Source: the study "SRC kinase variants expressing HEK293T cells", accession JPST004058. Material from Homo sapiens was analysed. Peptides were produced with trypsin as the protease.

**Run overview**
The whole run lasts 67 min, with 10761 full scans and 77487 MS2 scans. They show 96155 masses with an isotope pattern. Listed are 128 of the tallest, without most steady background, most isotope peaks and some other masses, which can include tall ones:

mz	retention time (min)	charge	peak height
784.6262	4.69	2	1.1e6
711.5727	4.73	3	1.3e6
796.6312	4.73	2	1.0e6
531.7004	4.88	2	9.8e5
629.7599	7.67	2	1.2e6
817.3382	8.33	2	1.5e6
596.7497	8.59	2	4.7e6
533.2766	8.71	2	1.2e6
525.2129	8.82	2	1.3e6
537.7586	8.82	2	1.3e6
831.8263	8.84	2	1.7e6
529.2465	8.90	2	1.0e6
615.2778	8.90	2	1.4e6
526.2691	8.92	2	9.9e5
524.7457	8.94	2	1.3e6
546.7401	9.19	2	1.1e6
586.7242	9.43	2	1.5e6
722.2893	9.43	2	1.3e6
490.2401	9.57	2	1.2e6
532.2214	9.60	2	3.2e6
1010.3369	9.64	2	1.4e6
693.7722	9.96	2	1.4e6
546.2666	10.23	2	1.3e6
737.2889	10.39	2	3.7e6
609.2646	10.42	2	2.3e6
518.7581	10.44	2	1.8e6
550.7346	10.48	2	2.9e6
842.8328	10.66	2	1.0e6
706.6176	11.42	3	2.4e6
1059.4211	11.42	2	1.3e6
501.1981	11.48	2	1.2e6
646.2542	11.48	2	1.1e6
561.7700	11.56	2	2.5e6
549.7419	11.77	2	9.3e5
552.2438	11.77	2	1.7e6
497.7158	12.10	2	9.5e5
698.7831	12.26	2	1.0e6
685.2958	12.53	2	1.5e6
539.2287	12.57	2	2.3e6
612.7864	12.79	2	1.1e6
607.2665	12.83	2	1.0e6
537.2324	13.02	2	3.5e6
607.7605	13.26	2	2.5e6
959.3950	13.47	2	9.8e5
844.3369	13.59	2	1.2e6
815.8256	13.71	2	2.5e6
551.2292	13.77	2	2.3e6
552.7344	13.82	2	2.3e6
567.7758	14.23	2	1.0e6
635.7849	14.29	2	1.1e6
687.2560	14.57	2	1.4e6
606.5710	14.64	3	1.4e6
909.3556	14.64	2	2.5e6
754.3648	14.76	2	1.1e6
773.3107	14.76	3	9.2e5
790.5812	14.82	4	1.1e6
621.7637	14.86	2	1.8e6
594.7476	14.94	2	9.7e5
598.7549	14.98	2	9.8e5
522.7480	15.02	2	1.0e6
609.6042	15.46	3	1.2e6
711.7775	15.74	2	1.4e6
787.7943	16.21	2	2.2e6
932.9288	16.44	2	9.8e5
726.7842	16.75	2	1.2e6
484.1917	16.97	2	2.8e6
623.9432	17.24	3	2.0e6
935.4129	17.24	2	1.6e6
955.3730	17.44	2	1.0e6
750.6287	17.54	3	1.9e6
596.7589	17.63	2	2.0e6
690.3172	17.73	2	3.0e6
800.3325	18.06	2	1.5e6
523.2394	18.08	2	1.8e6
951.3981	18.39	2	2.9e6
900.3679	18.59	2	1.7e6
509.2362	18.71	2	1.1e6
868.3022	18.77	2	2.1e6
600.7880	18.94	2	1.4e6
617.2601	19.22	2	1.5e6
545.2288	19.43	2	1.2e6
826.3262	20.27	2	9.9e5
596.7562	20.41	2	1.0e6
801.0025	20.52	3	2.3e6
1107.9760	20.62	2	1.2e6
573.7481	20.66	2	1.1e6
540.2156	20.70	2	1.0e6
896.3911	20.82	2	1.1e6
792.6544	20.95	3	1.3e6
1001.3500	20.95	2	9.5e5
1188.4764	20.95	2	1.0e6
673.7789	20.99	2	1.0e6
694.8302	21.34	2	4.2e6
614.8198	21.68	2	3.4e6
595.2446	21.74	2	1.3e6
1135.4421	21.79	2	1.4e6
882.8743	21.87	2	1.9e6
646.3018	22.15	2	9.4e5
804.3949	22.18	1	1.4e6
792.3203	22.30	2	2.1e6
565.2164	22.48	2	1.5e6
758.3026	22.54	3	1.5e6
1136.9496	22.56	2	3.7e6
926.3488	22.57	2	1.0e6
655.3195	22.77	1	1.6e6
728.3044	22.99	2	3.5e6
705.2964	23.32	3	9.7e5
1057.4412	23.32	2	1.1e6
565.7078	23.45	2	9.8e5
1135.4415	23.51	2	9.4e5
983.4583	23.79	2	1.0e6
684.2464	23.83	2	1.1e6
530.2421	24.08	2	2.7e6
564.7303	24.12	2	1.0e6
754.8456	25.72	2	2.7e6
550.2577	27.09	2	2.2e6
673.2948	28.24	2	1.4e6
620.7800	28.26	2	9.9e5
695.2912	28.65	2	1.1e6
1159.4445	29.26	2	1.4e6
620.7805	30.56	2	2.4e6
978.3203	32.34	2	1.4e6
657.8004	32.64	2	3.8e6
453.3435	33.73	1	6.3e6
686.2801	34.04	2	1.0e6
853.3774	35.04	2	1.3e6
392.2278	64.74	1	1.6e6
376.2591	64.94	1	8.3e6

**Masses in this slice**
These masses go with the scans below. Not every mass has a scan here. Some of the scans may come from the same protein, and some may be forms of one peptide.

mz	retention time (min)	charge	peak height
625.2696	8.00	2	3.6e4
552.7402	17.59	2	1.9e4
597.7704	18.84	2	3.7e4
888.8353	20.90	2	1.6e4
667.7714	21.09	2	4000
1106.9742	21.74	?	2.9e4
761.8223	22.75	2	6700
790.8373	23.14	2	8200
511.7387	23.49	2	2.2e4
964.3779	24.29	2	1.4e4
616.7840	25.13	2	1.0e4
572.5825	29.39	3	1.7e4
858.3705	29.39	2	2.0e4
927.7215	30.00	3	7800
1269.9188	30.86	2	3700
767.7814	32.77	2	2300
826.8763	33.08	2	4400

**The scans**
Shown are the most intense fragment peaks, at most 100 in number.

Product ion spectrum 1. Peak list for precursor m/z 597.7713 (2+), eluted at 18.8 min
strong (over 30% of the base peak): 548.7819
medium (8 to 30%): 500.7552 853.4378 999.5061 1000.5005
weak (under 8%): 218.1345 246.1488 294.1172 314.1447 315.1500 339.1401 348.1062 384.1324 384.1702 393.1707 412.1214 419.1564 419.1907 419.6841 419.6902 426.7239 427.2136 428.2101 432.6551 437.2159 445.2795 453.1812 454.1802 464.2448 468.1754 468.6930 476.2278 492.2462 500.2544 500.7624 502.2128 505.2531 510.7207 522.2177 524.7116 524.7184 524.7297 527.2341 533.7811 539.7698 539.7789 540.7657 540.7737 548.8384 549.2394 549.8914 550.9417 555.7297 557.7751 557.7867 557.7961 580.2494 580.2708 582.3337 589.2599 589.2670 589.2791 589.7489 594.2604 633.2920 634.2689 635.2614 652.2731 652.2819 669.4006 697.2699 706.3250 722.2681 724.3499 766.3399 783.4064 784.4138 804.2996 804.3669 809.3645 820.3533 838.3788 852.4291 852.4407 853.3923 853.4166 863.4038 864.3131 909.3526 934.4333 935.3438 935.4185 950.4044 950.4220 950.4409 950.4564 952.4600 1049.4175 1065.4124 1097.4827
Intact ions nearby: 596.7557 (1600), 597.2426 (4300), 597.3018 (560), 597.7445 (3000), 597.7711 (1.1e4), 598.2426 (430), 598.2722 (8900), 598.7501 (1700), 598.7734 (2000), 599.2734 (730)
Best match: PFS(+79.97)NSHNALK [0.95]
From: Creatine kinase B-type (CKB, P12277)
Labelled peaks:
| m/z | ion |
|---|---|
| 445.2795 | y4 |
| 582.3337 | y5 |
| 783.4064 | y7 |
| 950.4044 | y8 |
| 1097.4827 | y9 |
| 549.2394 | y9^2 |
| 412.1214 | b3 |
| 864.3131 | b7 |
| 432.6551 | b7^2 |
| 935.3438 | b8 |
| 468.1754 | b8^2 |
| 524.7184 | b9^2 |
| 852.4291 | y8-H3PO4 |
| 426.7239 | y8-H3PO4^2 |
| 999.5061 | y9-H3PO4 |
| 500.2544 | y9-H3PO4^2 |
| 314.1447 | b3-H3PO4 |
| 652.2819 | b6-H3PO4 |
| 766.3399 | b7-H3PO4 |
| 419.1907 | b8-H3PO4^2 |
| 950.4409 | b9-H3PO4 |
| 384.1324 | a3 |
| 548.7819 | p-H3PO4^2 |
| 589.2599 | p-NH3^2 |
| 339.1401 | int(NSH) |
| 453.1812 | int(NSHN) |
| 1000.5005 | y9-H3PO4 13C |

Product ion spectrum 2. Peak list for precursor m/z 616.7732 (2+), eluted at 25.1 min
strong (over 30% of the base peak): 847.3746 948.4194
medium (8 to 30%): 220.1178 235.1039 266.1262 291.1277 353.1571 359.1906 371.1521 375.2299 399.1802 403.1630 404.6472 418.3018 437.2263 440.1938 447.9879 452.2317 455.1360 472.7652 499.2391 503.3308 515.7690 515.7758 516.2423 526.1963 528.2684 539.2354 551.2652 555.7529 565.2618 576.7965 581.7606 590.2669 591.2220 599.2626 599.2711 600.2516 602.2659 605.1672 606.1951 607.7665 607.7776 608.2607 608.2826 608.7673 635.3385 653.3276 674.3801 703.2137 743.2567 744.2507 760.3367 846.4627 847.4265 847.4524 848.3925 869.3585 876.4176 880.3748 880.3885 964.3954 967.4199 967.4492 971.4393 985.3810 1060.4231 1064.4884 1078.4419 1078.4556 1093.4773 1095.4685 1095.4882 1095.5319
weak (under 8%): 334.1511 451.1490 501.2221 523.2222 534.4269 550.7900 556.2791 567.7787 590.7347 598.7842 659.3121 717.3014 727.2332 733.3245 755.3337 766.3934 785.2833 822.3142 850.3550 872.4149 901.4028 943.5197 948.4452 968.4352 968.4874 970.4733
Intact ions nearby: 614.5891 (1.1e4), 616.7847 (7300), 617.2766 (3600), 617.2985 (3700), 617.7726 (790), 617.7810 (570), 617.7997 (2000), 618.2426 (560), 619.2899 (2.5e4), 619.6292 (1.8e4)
Best match: HQSFY(+79.97)IETK [0.99]
From: DNA ligase 4 (LIG4, P49917)
Labelled peaks:
| m/z | ion |
|---|---|
| 733.3245 | y5 |
| 880.3885 | y6 |
| 967.4199 | y7 |
| 1095.4685 | y8 |
| 266.1262 | b2 |
| 353.1571 | b3 |
| 743.2567 | b5 |
| 985.3810 | b7 |
| 359.1906 | y3-H2O |
| 1078.4556 | y8-NH3 |
| 539.2354 | y8-H2O^2 |
| 567.7787 | p-H3PO4^2 |
| 607.7665 | p-H2O^2 |
| 608.2607 | p-NH3^2 |

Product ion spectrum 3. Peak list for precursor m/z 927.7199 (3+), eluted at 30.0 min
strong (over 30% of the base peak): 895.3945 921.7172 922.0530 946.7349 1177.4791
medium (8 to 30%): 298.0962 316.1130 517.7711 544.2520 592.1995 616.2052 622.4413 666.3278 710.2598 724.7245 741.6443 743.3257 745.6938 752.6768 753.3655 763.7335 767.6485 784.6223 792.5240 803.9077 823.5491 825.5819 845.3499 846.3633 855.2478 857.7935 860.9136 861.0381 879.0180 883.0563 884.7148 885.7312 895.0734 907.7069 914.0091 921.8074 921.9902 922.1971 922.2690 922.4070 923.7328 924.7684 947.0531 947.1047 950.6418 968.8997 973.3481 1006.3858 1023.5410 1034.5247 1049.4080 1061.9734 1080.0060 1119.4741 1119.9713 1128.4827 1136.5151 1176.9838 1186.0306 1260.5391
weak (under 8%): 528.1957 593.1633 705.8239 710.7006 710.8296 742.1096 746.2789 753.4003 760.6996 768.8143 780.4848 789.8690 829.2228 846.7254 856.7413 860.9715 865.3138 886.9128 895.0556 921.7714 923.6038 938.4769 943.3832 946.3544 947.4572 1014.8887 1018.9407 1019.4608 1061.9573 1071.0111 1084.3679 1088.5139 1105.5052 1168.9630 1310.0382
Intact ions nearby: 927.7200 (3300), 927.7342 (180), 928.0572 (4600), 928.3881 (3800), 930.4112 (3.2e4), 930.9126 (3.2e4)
Best match: EDALDDSVSSSS(+79.97)VHAS(+79.97)PLASS(+79.97)PVRK [0.15]; or EDALDDSVS(+79.97)SSSVHAS(+79.97)PLASS(+79.97)PVRK [0.05]; or EDALDDSVSSS(+79.97)SVHAS(+79.97)PLASS(+79.97)PVRK [0.05]; or EDALDDSVSS(+79.97)SSVHAS(+79.97)PLASS(+79.97)PVRK [0.05]
From: E3 SUMO-protein ligase RanBP2 (RANBP2, P49792) (or a close relative), if the peptide is right
Labelled peaks for the leading candidate:
| m/z | ion |
|---|---|
| 666.3278 | y5 |
| 753.3655 | y6 |
| 1034.5247 | y9 |
| 517.7711 | y9^2 |
| 968.8997 | y17^2 |
| 1061.9573 | y19^2 |
| 1119.4741 | y20^2 |
| 1176.9838 | y21^2 |
| 846.3633 | y23^3 |
| 316.1130 | b3 |
| 746.2789 | b7 |
| 845.3499 | b8 |
| 1014.8887 | b19^2 |
| 1260.5391 | y23-NH3^2 |
| 865.3138 | b16-H2O^2 |
| 1049.4080 | b20-H2O^2 |
| 895.0556 | p-H3PO4^3 |
| 921.7172 | p-H2O^3 |
| 922.0530 | p-NH3^3 |
| 1119.9713 | y20^2 13C |

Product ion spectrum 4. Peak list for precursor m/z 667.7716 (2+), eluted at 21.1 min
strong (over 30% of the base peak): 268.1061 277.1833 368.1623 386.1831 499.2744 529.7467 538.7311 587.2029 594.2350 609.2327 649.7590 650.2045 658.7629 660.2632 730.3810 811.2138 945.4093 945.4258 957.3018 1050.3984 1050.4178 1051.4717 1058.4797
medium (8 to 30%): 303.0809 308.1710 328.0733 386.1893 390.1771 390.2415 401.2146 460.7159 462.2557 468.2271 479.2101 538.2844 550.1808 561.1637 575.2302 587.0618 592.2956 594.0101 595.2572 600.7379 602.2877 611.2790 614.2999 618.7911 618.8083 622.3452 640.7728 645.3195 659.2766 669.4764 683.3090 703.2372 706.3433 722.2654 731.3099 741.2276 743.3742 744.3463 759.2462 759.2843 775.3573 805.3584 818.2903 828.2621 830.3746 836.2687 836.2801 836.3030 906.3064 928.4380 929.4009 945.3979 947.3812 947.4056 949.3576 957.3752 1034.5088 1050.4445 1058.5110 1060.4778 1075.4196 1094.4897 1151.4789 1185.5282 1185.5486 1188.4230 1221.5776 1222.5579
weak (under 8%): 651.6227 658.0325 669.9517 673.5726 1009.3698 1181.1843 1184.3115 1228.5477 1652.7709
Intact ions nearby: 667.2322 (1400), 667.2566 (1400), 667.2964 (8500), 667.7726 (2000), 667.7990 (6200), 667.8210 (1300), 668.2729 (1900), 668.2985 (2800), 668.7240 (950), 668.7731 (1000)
Best match: FHTLDSY(+79.97)EDK [0.98]
From: Probable splicing factor YJU2B (YJU2B, P13994)
Labelled peaks:
| m/z | ion |
|---|---|
| 836.2687 | y6 |
| 949.3576 | y7 |
| 1050.3984 | y8 |
| 594.2350 | y9^2 |
| 386.1831 | b3 |
| 499.2744 | b4 |
| 614.2999 | b5 |
| 1188.4230 | b9 |
| 703.2372 | y5-H2O |
| 683.3090 | b6-H2O |
| 618.7911 | p-H3PO4^2 |
| 658.7629 | p-H2O^2 |

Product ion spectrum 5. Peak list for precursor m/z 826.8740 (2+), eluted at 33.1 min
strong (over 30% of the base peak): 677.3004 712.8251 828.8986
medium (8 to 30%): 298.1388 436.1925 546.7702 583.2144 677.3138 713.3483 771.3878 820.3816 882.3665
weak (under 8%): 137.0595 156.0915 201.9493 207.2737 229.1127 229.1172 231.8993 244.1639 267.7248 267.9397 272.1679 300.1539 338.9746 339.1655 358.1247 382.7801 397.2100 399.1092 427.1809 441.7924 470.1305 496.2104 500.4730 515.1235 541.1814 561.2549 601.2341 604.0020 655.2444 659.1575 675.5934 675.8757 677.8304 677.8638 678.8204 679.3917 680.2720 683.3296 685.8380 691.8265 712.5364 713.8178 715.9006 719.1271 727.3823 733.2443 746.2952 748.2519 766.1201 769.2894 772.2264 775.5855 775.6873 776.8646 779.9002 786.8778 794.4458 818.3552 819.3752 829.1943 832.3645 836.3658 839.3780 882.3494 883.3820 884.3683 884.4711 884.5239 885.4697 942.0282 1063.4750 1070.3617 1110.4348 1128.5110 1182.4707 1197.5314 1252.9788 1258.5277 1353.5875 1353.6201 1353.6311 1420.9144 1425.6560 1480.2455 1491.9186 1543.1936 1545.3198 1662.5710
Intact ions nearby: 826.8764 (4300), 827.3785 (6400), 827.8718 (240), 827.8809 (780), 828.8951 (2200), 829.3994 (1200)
Best match: VEAPEY(+79.97)IPISDDPK [0.99]
From: Lysine-rich nucleolar protein 1 (KNOP1, Q1ED39)
Labelled peaks:
| m/z | ion |
|---|---|
| 244.1639 | y2 |
| 561.2549 | y5 |
| 771.3878 | y7 |
| 884.4711 | y8 |
| 1353.5875 | y11 |
| 677.3004 | y11^2 |
| 712.8251 | y12^2 |
| 229.1172 | b2 |
| 300.1539 | b3 |
| 397.2100 | b4 |
| 769.2894 | b6 |
| 882.3665 | b7 |
| 818.3552 | p-NH3^2 |
| 298.1388 | int(EAP) |
| 427.1809 | int(EAPE) |
| 470.1305 | int(PEY(+79.97)) |
| 583.2144 | int(PEY(+79.97)I) |
| 680.2720 | int(PEY(+79.97)IP) |

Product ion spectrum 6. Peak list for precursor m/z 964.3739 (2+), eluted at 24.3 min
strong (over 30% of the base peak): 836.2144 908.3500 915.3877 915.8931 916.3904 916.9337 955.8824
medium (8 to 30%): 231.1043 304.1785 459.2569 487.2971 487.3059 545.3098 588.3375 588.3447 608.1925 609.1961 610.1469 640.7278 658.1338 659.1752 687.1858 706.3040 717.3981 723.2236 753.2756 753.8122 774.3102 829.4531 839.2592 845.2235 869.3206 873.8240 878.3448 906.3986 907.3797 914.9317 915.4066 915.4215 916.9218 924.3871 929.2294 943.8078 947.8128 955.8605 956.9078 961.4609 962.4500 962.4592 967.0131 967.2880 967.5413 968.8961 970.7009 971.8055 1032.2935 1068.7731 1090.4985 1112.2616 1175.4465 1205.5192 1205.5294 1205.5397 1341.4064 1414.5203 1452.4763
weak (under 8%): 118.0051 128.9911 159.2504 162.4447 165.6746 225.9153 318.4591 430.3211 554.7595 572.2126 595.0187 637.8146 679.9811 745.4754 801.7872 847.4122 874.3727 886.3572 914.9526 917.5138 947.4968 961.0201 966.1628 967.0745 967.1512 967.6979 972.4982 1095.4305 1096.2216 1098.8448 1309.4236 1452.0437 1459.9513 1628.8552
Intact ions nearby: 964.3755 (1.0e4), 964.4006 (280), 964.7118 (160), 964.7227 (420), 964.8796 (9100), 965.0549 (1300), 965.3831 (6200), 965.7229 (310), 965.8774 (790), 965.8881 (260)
Best match: LPDS(+79.97)DDDEDEETAIQR [0.99]
From: Abscission/NoCut checkpoint regulator (ZFYVE19, Q96K21)
Labelled peaks:
| m/z | ion |
|---|---|
| 487.2971 | y4 |
| 588.3447 | y5 |
| 717.3981 | y6 |
| 961.4609 | y8 |
| 1090.4985 | y9 |
| 1205.5294 | y10 |
| 801.7872 | y13^2 |
| 608.1925 | b5 |
| 723.2236 | b6 |
| 967.2880 | b8 |
| 869.3206 | b8-H3PO4 |
| 1414.5203 | b13-H3PO4 |
| 915.3877 | p-H3PO4^2 |
| 955.8605 | p-NH3^2 |
| 915.8931 | p-H3PO4^2 13C |
| 916.3904 | p-H3PO4^2 13C2 |
| 962.4592 | y8 13C |

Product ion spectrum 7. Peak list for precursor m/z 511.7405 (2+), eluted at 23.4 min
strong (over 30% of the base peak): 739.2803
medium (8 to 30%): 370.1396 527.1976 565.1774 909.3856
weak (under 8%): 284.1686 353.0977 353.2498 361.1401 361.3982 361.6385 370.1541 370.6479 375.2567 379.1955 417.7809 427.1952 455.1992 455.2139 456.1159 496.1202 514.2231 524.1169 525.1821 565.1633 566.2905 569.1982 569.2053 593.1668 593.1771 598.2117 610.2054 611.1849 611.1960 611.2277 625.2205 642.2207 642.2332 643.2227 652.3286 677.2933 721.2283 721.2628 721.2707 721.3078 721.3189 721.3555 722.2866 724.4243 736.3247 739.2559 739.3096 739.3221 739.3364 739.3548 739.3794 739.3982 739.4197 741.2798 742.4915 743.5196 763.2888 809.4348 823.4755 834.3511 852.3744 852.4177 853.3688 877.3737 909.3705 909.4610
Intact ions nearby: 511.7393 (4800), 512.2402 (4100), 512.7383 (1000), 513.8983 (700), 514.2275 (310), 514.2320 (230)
Best match: LGLPDY(+79.97)HK [0.99]
From: Bromodomain-containing protein 2 (BRD2, P25440)
Labelled peaks:
| m/z | ion |
|---|---|
| 284.1686 | y2 |
| 527.1976 | y3 |
| 642.2332 | y4 |
| 739.2803 | y5 |
| 370.1396 | y5^2 |
| 852.3744 | y6 |
| 909.3856 | y7 |
| 455.1992 | y7^2 |
| 739.3096 | b6 |
| 721.2707 | y5-H2O |
| 361.1401 | y5-H2O^2 |
| 834.3511 | y6-H2O |
| 721.3078 | b6-H2O |
| 456.1159 | int(PDY(+79.97)) |
| 496.1202 | int(DY(+79.97)H) |
| 569.1982 | int(LPDY(+79.97)) |
| 593.1771 | int(PDY(+79.97)H) |

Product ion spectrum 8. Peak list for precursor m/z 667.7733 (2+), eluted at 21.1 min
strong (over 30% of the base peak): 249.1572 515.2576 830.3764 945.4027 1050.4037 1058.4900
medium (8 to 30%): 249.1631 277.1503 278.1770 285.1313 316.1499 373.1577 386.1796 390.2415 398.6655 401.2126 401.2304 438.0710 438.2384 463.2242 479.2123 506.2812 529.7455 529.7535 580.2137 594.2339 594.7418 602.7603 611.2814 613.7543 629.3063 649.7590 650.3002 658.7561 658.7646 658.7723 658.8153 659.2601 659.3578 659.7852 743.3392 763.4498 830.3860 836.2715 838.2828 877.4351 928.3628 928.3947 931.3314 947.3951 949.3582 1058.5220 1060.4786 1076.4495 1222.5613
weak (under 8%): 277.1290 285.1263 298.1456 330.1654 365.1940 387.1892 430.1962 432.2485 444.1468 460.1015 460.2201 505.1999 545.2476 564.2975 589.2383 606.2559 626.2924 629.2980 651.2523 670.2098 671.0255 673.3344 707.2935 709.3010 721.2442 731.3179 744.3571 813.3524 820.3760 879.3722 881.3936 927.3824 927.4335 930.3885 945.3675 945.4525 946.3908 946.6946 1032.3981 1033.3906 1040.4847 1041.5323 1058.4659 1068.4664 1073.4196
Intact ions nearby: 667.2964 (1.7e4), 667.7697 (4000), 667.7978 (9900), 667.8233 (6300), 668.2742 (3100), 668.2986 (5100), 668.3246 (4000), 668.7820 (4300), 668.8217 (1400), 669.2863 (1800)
The same precursor as scan 4 and at about the same time. The peaks in common include scan 4's b3, y6, y7, y8 and y9^2.
Best match: FHTLDSY(+79.97)EDK [0.90]
From: Probable splicing factor YJU2B (YJU2B, P13994)
Labelled peaks:
| m/z | ion |
|---|---|
| 721.2442 | y5 |
| 836.2715 | y6 |
| 949.3582 | y7 |
| 1050.4037 | y8 |
| 594.2339 | y9^2 |
| 285.1313 | b2 |
| 386.1796 | b3 |
| 1032.3981 | y8-H2O |
| 658.7646 | p-H2O^2 |
| 659.2601 | p-NH3^2 |

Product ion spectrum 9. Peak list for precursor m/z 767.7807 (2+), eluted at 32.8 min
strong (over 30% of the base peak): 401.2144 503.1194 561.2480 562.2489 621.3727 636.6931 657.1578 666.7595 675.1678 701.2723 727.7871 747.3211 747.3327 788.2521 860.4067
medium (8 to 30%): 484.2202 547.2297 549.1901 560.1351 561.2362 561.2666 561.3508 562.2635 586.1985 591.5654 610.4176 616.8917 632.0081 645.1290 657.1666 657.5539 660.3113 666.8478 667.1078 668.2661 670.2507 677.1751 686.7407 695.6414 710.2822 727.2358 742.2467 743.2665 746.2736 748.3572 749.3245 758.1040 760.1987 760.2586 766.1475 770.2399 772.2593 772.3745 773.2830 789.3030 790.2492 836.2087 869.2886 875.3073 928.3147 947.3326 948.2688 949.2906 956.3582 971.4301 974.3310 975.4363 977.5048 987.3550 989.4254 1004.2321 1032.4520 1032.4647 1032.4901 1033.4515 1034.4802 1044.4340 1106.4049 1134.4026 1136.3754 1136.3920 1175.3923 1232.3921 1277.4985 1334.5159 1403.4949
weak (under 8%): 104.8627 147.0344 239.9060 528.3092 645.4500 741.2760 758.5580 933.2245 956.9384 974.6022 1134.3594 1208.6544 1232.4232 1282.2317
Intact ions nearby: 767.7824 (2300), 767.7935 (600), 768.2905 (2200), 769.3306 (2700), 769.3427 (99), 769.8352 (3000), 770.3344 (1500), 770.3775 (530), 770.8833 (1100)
Best match: DSGY(+79.97)GDIWC(+57.02)PER [0.90]
From: LIM domain only protein 7 (LMO7, Q8WWI1)
Labelled peaks:
| m/z | ion |
|---|---|
| 401.2144 | y3 |
| 561.2480 | y4 |
| 747.3211 | y5 |
| 860.4067 | y6 |
| 975.4363 | y7 |
| 1032.4520 | y8 |
| 666.7595 | y10^2 |
| 710.2822 | y11^2 |
| 503.1194 | b4 |
| 560.1351 | b5 |
| 675.1678 | b6 |
| 788.2521 | b7 |
| 974.3310 | b8 |
| 1134.3594 | b9 |
| 701.2723 | y11-H2O^2 |
| 657.1578 | b6-H2O |
| 770.2399 | b7-H2O |
| 760.2586 | a7 |

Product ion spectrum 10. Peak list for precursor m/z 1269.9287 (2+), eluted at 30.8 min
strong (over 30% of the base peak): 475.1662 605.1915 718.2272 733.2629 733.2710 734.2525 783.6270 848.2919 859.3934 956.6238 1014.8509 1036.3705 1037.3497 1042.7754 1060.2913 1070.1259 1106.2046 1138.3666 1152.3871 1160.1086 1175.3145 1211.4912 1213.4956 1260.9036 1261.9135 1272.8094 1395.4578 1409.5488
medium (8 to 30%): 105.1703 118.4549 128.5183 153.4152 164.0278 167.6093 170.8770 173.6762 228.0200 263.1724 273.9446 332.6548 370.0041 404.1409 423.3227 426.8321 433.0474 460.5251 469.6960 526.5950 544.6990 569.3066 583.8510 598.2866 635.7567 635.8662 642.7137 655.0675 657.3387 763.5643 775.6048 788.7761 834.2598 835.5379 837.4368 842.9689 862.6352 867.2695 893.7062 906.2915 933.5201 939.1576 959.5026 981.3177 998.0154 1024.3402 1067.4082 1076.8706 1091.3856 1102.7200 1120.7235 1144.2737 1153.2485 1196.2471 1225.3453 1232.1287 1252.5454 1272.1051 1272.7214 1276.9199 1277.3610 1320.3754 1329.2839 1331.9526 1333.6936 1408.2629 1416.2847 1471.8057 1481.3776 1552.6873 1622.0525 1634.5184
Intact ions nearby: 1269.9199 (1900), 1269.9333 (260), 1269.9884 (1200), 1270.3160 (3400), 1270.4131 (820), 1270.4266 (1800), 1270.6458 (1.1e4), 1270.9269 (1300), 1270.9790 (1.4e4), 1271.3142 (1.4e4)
Best match: GGMNDDEDFYDEDMGDGGGGSY(+79.97)R [0.90]
From: Zinc finger CCCH domain-containing protein 4 (ZC3H4, Q9UPT8)
Labelled peaks:
| m/z | ion |
|---|---|
| 733.2629 | y7 |
| 848.2919 | y8 |
| 1036.3705 | y10 |
| 1395.4578 | y13 |
| 475.1662 | b5 |
| 834.2598 | b8 |
| 981.3177 | b9 |
| 1634.5184 | b14 |
| 1024.3402 | y18-NH3^2 |
| 1138.3666 | y20-H2O^2 |
| 1260.9036 | p-H2O^2 |

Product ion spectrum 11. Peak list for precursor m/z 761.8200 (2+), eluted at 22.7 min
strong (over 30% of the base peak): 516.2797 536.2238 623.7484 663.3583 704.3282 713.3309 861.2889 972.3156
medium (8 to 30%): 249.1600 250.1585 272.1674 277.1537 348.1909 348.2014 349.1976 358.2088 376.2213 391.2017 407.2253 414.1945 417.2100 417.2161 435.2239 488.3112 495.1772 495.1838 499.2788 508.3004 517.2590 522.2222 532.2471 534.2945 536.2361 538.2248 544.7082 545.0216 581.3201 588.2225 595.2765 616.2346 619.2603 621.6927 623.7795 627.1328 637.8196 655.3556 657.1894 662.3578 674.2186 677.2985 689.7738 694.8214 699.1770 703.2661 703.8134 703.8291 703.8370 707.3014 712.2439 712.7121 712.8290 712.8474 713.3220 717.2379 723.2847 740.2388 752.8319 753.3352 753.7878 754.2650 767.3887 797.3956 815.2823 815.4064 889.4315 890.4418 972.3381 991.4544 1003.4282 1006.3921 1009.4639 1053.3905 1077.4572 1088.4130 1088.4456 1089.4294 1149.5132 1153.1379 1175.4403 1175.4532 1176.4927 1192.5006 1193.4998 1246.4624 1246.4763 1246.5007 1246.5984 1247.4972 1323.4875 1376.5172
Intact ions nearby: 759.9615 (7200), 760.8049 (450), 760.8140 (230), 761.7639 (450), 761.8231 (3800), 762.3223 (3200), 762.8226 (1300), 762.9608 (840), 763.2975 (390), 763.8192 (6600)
Best match: YIASVQGST(+79.97)PS(+79.97)PR [0.95]
From: E3 SUMO-protein ligase RanBP2 (RANBP2, P49792)
Labelled peaks:
| m/z | ion |
|---|---|
| 272.1674 | y2 |
| 536.2238 | y4 |
| 717.2379 | y5 |
| 861.2889 | y7 |
| 495.1772 | y8^2 |
| 1088.4130 | y9 |
| 544.7082 | y9^2 |
| 1175.4532 | y10 |
| 588.2225 | y10^2 |
| 1246.4763 | y11 |
| 623.7484 | y11^2 |
| 277.1537 | b2 |
| 348.1909 | b3 |
| 435.2239 | b4 |
| 534.2945 | b5 |
| 662.3578 | b6 |
| 619.2603 | y5-H3PO4 |
| 972.3156 | y8-NH3 |
| 1077.4572 | y10-H3PO4 |
| 417.2161 | b4-H2O |
| 516.2797 | b5-H2O |
| 889.4315 | b9-H3PO4 |
| 249.1600 | a2 |
| 407.2253 | a4 |
| 712.8290 | p-H3PO4^2 |

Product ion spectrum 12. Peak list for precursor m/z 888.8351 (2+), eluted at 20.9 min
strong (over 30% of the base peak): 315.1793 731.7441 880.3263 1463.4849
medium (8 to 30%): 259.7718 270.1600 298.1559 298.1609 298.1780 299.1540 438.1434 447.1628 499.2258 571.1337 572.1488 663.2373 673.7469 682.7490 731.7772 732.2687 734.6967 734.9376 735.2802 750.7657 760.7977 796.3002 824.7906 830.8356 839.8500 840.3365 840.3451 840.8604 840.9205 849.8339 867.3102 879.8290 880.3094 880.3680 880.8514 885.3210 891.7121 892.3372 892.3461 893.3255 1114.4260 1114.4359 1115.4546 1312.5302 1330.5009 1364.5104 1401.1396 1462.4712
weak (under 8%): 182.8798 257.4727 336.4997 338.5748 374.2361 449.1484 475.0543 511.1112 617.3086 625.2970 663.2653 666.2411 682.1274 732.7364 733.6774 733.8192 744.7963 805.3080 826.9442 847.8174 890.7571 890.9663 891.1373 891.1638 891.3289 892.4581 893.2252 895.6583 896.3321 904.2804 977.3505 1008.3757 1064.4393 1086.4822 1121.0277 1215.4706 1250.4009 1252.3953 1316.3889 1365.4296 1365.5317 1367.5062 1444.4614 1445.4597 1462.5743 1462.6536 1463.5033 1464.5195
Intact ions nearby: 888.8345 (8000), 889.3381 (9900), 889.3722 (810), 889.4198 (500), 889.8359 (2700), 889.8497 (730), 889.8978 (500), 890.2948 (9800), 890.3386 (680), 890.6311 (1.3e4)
Best match: WKPDY(+79.97)DSAASEY(+79.97)GK [0.99]
From: Gamma-soluble NSF attachment protein (NAPG, Q99747)
Labelled peaks:
| m/z | ion |
|---|---|
| 447.1628 | y3 |
| 663.2373 | y5 |
| 805.3080 | y7 |
| 892.3461 | y8 |
| 1250.4009 | y10 |
| 1365.4296 | y11 |
| 1462.4712 | y12 |
| 731.7441 | y12^2 |
| 315.1793 | b2 |
| 885.3210 | b6 |
| 1114.4260 | b9 |
| 1330.5009 | b11 |
| 1444.4614 | y12-H2O |
| 1445.4597 | y12-NH3 |
| 298.1559 | b2-NH3 |
| 867.3102 | b6-H2O |
| 839.8500 | p-H3PO4^2 |
| 879.8290 | p-H2O^2 |
| 880.3263 | p-NH3^2 |
| 840.3451 | p-H3PO4^2 13C |
| 1463.4849 | y12 13C |

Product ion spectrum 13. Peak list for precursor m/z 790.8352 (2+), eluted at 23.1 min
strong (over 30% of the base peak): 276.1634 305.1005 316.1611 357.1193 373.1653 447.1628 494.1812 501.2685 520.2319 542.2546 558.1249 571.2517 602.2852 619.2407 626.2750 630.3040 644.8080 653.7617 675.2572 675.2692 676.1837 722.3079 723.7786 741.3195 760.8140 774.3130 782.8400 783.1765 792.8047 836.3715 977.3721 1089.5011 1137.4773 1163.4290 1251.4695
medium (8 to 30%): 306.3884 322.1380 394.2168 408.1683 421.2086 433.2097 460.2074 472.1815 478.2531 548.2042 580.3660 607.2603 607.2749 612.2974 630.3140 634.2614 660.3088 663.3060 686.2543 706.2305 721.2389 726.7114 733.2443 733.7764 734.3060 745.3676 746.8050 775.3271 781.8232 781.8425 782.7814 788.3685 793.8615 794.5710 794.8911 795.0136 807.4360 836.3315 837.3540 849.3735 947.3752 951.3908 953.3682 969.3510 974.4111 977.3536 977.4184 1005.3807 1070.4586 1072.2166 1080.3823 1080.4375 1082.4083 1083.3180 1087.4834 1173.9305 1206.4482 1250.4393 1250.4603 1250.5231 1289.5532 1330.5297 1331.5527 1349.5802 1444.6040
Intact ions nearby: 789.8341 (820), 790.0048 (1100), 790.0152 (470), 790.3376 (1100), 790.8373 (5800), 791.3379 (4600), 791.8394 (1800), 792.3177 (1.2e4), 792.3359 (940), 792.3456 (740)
Best match: HLY(+79.97)IGGDDEPQEK [0.90]
From: DNA ligase 4 (LIG4, P49917)
Labelled peaks:
| m/z | ion |
|---|---|
| 501.2685 | y4 |
| 630.3140 | y5 |
| 373.1653 | y6^2 |
| 974.4111 | y9 |
| 1087.4834 | y10 |
| 1330.5297 | y11 |
| 722.3079 | y12^2 |
| 494.1812 | b3 |
| 607.2603 | b4 |
| 836.3315 | b7 |
| 1080.3823 | b9 |
| 612.2974 | y5-H2O |
| 1070.4586 | y10-NH3 |
| 781.8232 | p-H2O^2 |

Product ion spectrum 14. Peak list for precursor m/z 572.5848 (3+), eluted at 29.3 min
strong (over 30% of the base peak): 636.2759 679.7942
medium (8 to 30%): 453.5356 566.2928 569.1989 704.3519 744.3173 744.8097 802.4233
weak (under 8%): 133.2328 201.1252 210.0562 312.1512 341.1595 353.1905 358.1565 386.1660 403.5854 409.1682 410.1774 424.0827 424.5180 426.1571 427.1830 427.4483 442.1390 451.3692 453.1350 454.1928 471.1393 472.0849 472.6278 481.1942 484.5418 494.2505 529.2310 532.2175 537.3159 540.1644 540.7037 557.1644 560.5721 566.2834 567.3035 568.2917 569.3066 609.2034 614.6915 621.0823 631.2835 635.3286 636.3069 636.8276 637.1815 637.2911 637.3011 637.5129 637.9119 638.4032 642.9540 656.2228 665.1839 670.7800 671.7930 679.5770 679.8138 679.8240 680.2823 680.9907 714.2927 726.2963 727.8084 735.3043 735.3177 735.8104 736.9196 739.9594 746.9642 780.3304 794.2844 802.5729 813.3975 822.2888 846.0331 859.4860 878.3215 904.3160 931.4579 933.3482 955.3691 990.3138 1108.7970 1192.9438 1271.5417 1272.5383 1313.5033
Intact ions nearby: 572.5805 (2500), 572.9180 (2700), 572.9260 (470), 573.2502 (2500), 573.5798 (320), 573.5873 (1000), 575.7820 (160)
Best match: EVESPY(+79.97)EVHDYIR [0.99]
From: GRB10-interacting GYF protein 2 (GIGYF2, Q6Y7W6)
Labelled peaks:
| m/z | ion |
|---|---|
| 566.2928 | y4 |
| 802.4233 | y6 |
| 931.4579 | y7 |
| 1271.5417 | y9 |
| 636.2759 | y9^2 |
| 679.7942 | y10^2 |
| 744.3173 | y11^2 |
| 358.1565 | b3 |
| 670.7800 | y10-H2O^2 |
| 735.3043 | y11-H2O^2 |
| 735.8104 | y11-NH3^2 |
| 427.1830 | b4-H2O |
| 201.1252 | a2 |
| 557.1644 | int(ESPY(+79.97)) |
| 569.1989 | int(PY(+79.97)EV) |
| 609.2034 | int(Y(+79.97)EVH) |

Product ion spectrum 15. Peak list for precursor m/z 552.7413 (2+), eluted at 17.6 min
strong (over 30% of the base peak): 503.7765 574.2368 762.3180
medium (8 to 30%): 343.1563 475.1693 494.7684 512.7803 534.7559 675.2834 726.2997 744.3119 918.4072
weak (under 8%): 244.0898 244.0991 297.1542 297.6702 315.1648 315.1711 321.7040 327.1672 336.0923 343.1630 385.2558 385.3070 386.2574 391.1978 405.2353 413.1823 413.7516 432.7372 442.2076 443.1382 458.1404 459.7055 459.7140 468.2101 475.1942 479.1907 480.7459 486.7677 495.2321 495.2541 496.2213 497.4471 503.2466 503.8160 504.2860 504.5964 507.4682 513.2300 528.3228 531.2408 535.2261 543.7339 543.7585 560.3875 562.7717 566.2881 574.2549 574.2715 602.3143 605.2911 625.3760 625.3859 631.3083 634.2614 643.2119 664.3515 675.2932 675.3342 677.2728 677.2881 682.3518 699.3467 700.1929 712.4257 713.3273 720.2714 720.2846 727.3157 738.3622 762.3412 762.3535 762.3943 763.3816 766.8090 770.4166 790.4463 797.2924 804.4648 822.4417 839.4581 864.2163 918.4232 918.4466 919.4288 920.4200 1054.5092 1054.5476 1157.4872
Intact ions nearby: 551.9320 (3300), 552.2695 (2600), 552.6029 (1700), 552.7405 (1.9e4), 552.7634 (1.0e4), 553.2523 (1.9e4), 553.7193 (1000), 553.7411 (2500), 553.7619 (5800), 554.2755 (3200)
Best match: GEGVSTVGY(+79.97)R [0.99]
From: Thyroid transcription factor 1-associated protein 26 (CCDC59, Q9P031)
Labelled peaks:
| m/z | ion |
|---|---|
| 475.1693 | y3 |
| 574.2368 | y4 |
| 675.2834 | y5 |
| 762.3180 | y6 |
| 918.4072 | y8 |
| 459.7055 | y8^2 |
| 244.0898 | b3 |
| 343.1630 | b4 |
| 531.2408 | b6 |
| 458.1404 | y3-NH3 |
| 744.3119 | y6-H2O |
| 513.2300 | b6-H2O |
| 315.1648 | a4 |
| 503.2466 | a6 |
| 543.7339 | p-H2O^2 |

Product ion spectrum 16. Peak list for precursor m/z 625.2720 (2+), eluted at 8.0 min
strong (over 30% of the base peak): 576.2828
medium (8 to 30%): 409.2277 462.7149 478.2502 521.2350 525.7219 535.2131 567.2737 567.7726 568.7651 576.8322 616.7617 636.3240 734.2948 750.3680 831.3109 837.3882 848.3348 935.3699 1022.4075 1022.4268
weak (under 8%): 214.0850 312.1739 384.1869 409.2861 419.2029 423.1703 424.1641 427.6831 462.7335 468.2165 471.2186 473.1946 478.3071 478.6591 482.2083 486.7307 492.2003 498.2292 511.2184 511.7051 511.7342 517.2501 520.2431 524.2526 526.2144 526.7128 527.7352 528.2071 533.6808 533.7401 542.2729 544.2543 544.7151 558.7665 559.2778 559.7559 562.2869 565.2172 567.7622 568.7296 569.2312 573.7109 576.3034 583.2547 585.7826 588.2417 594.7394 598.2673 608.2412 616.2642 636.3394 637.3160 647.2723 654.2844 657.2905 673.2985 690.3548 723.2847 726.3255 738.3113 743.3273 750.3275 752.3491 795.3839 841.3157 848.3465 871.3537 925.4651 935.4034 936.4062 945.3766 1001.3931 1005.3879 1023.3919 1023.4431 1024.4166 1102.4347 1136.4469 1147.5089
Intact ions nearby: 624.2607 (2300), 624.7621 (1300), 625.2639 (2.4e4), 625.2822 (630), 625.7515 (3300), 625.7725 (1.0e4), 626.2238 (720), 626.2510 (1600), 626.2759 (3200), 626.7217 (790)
Best match: LNSSNSAS(+79.97)PHR [0.99]
From: E3 SUMO-protein ligase RanBP2 (RANBP2, P49792)
Labelled peaks:
| m/z | ion |
|---|---|
| 312.1739 | y2 |
| 409.2277 | y3 |
| 647.2723 | y5 |
| 734.2948 | y6 |
| 848.3465 | y7 |
| 935.3699 | y8 |
| 1022.4075 | y9 |
| 511.7051 | y9^2 |
| 1136.4469 | y10 |
| 568.7296 | y10^2 |
| 841.3157 | b8 |
| 478.2502 | y4-H3PO4 |
| 636.3240 | y6-H3PO4 |
| 750.3680 | y7-H3PO4 |
| 831.3109 | y7-NH3 |
| 837.3882 | y8-H3PO4 |
| 419.2029 | y8-H3PO4^2 |
| 1005.3879 | y9-NH3 |
| 462.7149 | y9-H3PO4^2 |
| 384.1869 | b4-H2O |
| 498.2292 | b5-H2O |
| 657.2905 | b7-NH3 |
| 743.3273 | b8-H3PO4 |
| 576.2828 | p-H3PO4^2 |
| 616.2642 | p-H2O^2 |
| 616.7617 | p-NH3^2 |
| 569.2312 | y10^2 13C |

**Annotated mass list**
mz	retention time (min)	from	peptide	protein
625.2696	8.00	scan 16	LNSSNSAS(+79.97)PHR	RANBP2
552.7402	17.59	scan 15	GEGVSTVGY(+79.97)R	CCDC59
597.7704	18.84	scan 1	PFS(+79.97)NSHNALK	CKB
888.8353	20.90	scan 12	WKPDY(+79.97)DSAASEY(+79.97)GK	NAPG
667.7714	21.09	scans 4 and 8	FHTLDSY(+79.97)EDK	YJU2B
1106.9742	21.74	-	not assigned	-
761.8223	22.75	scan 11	YIASVQGST(+79.97)PS(+79.97)PR	RANBP2
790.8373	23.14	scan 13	HLY(+79.97)IGGDDEPQEK	LIG4
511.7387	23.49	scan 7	LGLPDY(+79.97)HK	BRD2
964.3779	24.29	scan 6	LPDS(+79.97)DDDEDEETAIQR	ZFYVE19
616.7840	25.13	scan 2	HQSFY(+79.97)IETK	LIG4
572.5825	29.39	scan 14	EVESPY(+79.97)EVHDYIR	GIGYF2
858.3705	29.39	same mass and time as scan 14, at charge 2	EVESPY(+79.97)EVHDYIR	GIGYF2
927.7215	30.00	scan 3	EDALDDSVSSSS(+79.97)VHAS(+79.97)PLASS(+79.97)PVRK (only a guess)	RANBP2 (or a close relative), if the peptide is right
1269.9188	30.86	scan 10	GGMNDDEDFYDEDMGDGGGGSY(+79.97)R	ZC3H4
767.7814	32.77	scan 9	DSGY(+79.97)GDIWC(+57.02)PER	LMO7
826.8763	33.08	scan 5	VEAPEY(+79.97)IPISDDPK	KNOP1

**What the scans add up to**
- Scans 2 and 13: 2 peptides of DNA ligase 4 (LIG4, P49917). These scans cover residues 265-273 and 614-626 of its 911 residues.
- Scans 11 and 16: 2 peptides of E3 SUMO-protein ligase RanBP2 (RANBP2, P49792). These scans cover residues 11-23 and 830-840 of its 3224 residues. Scan 3 may belong here too.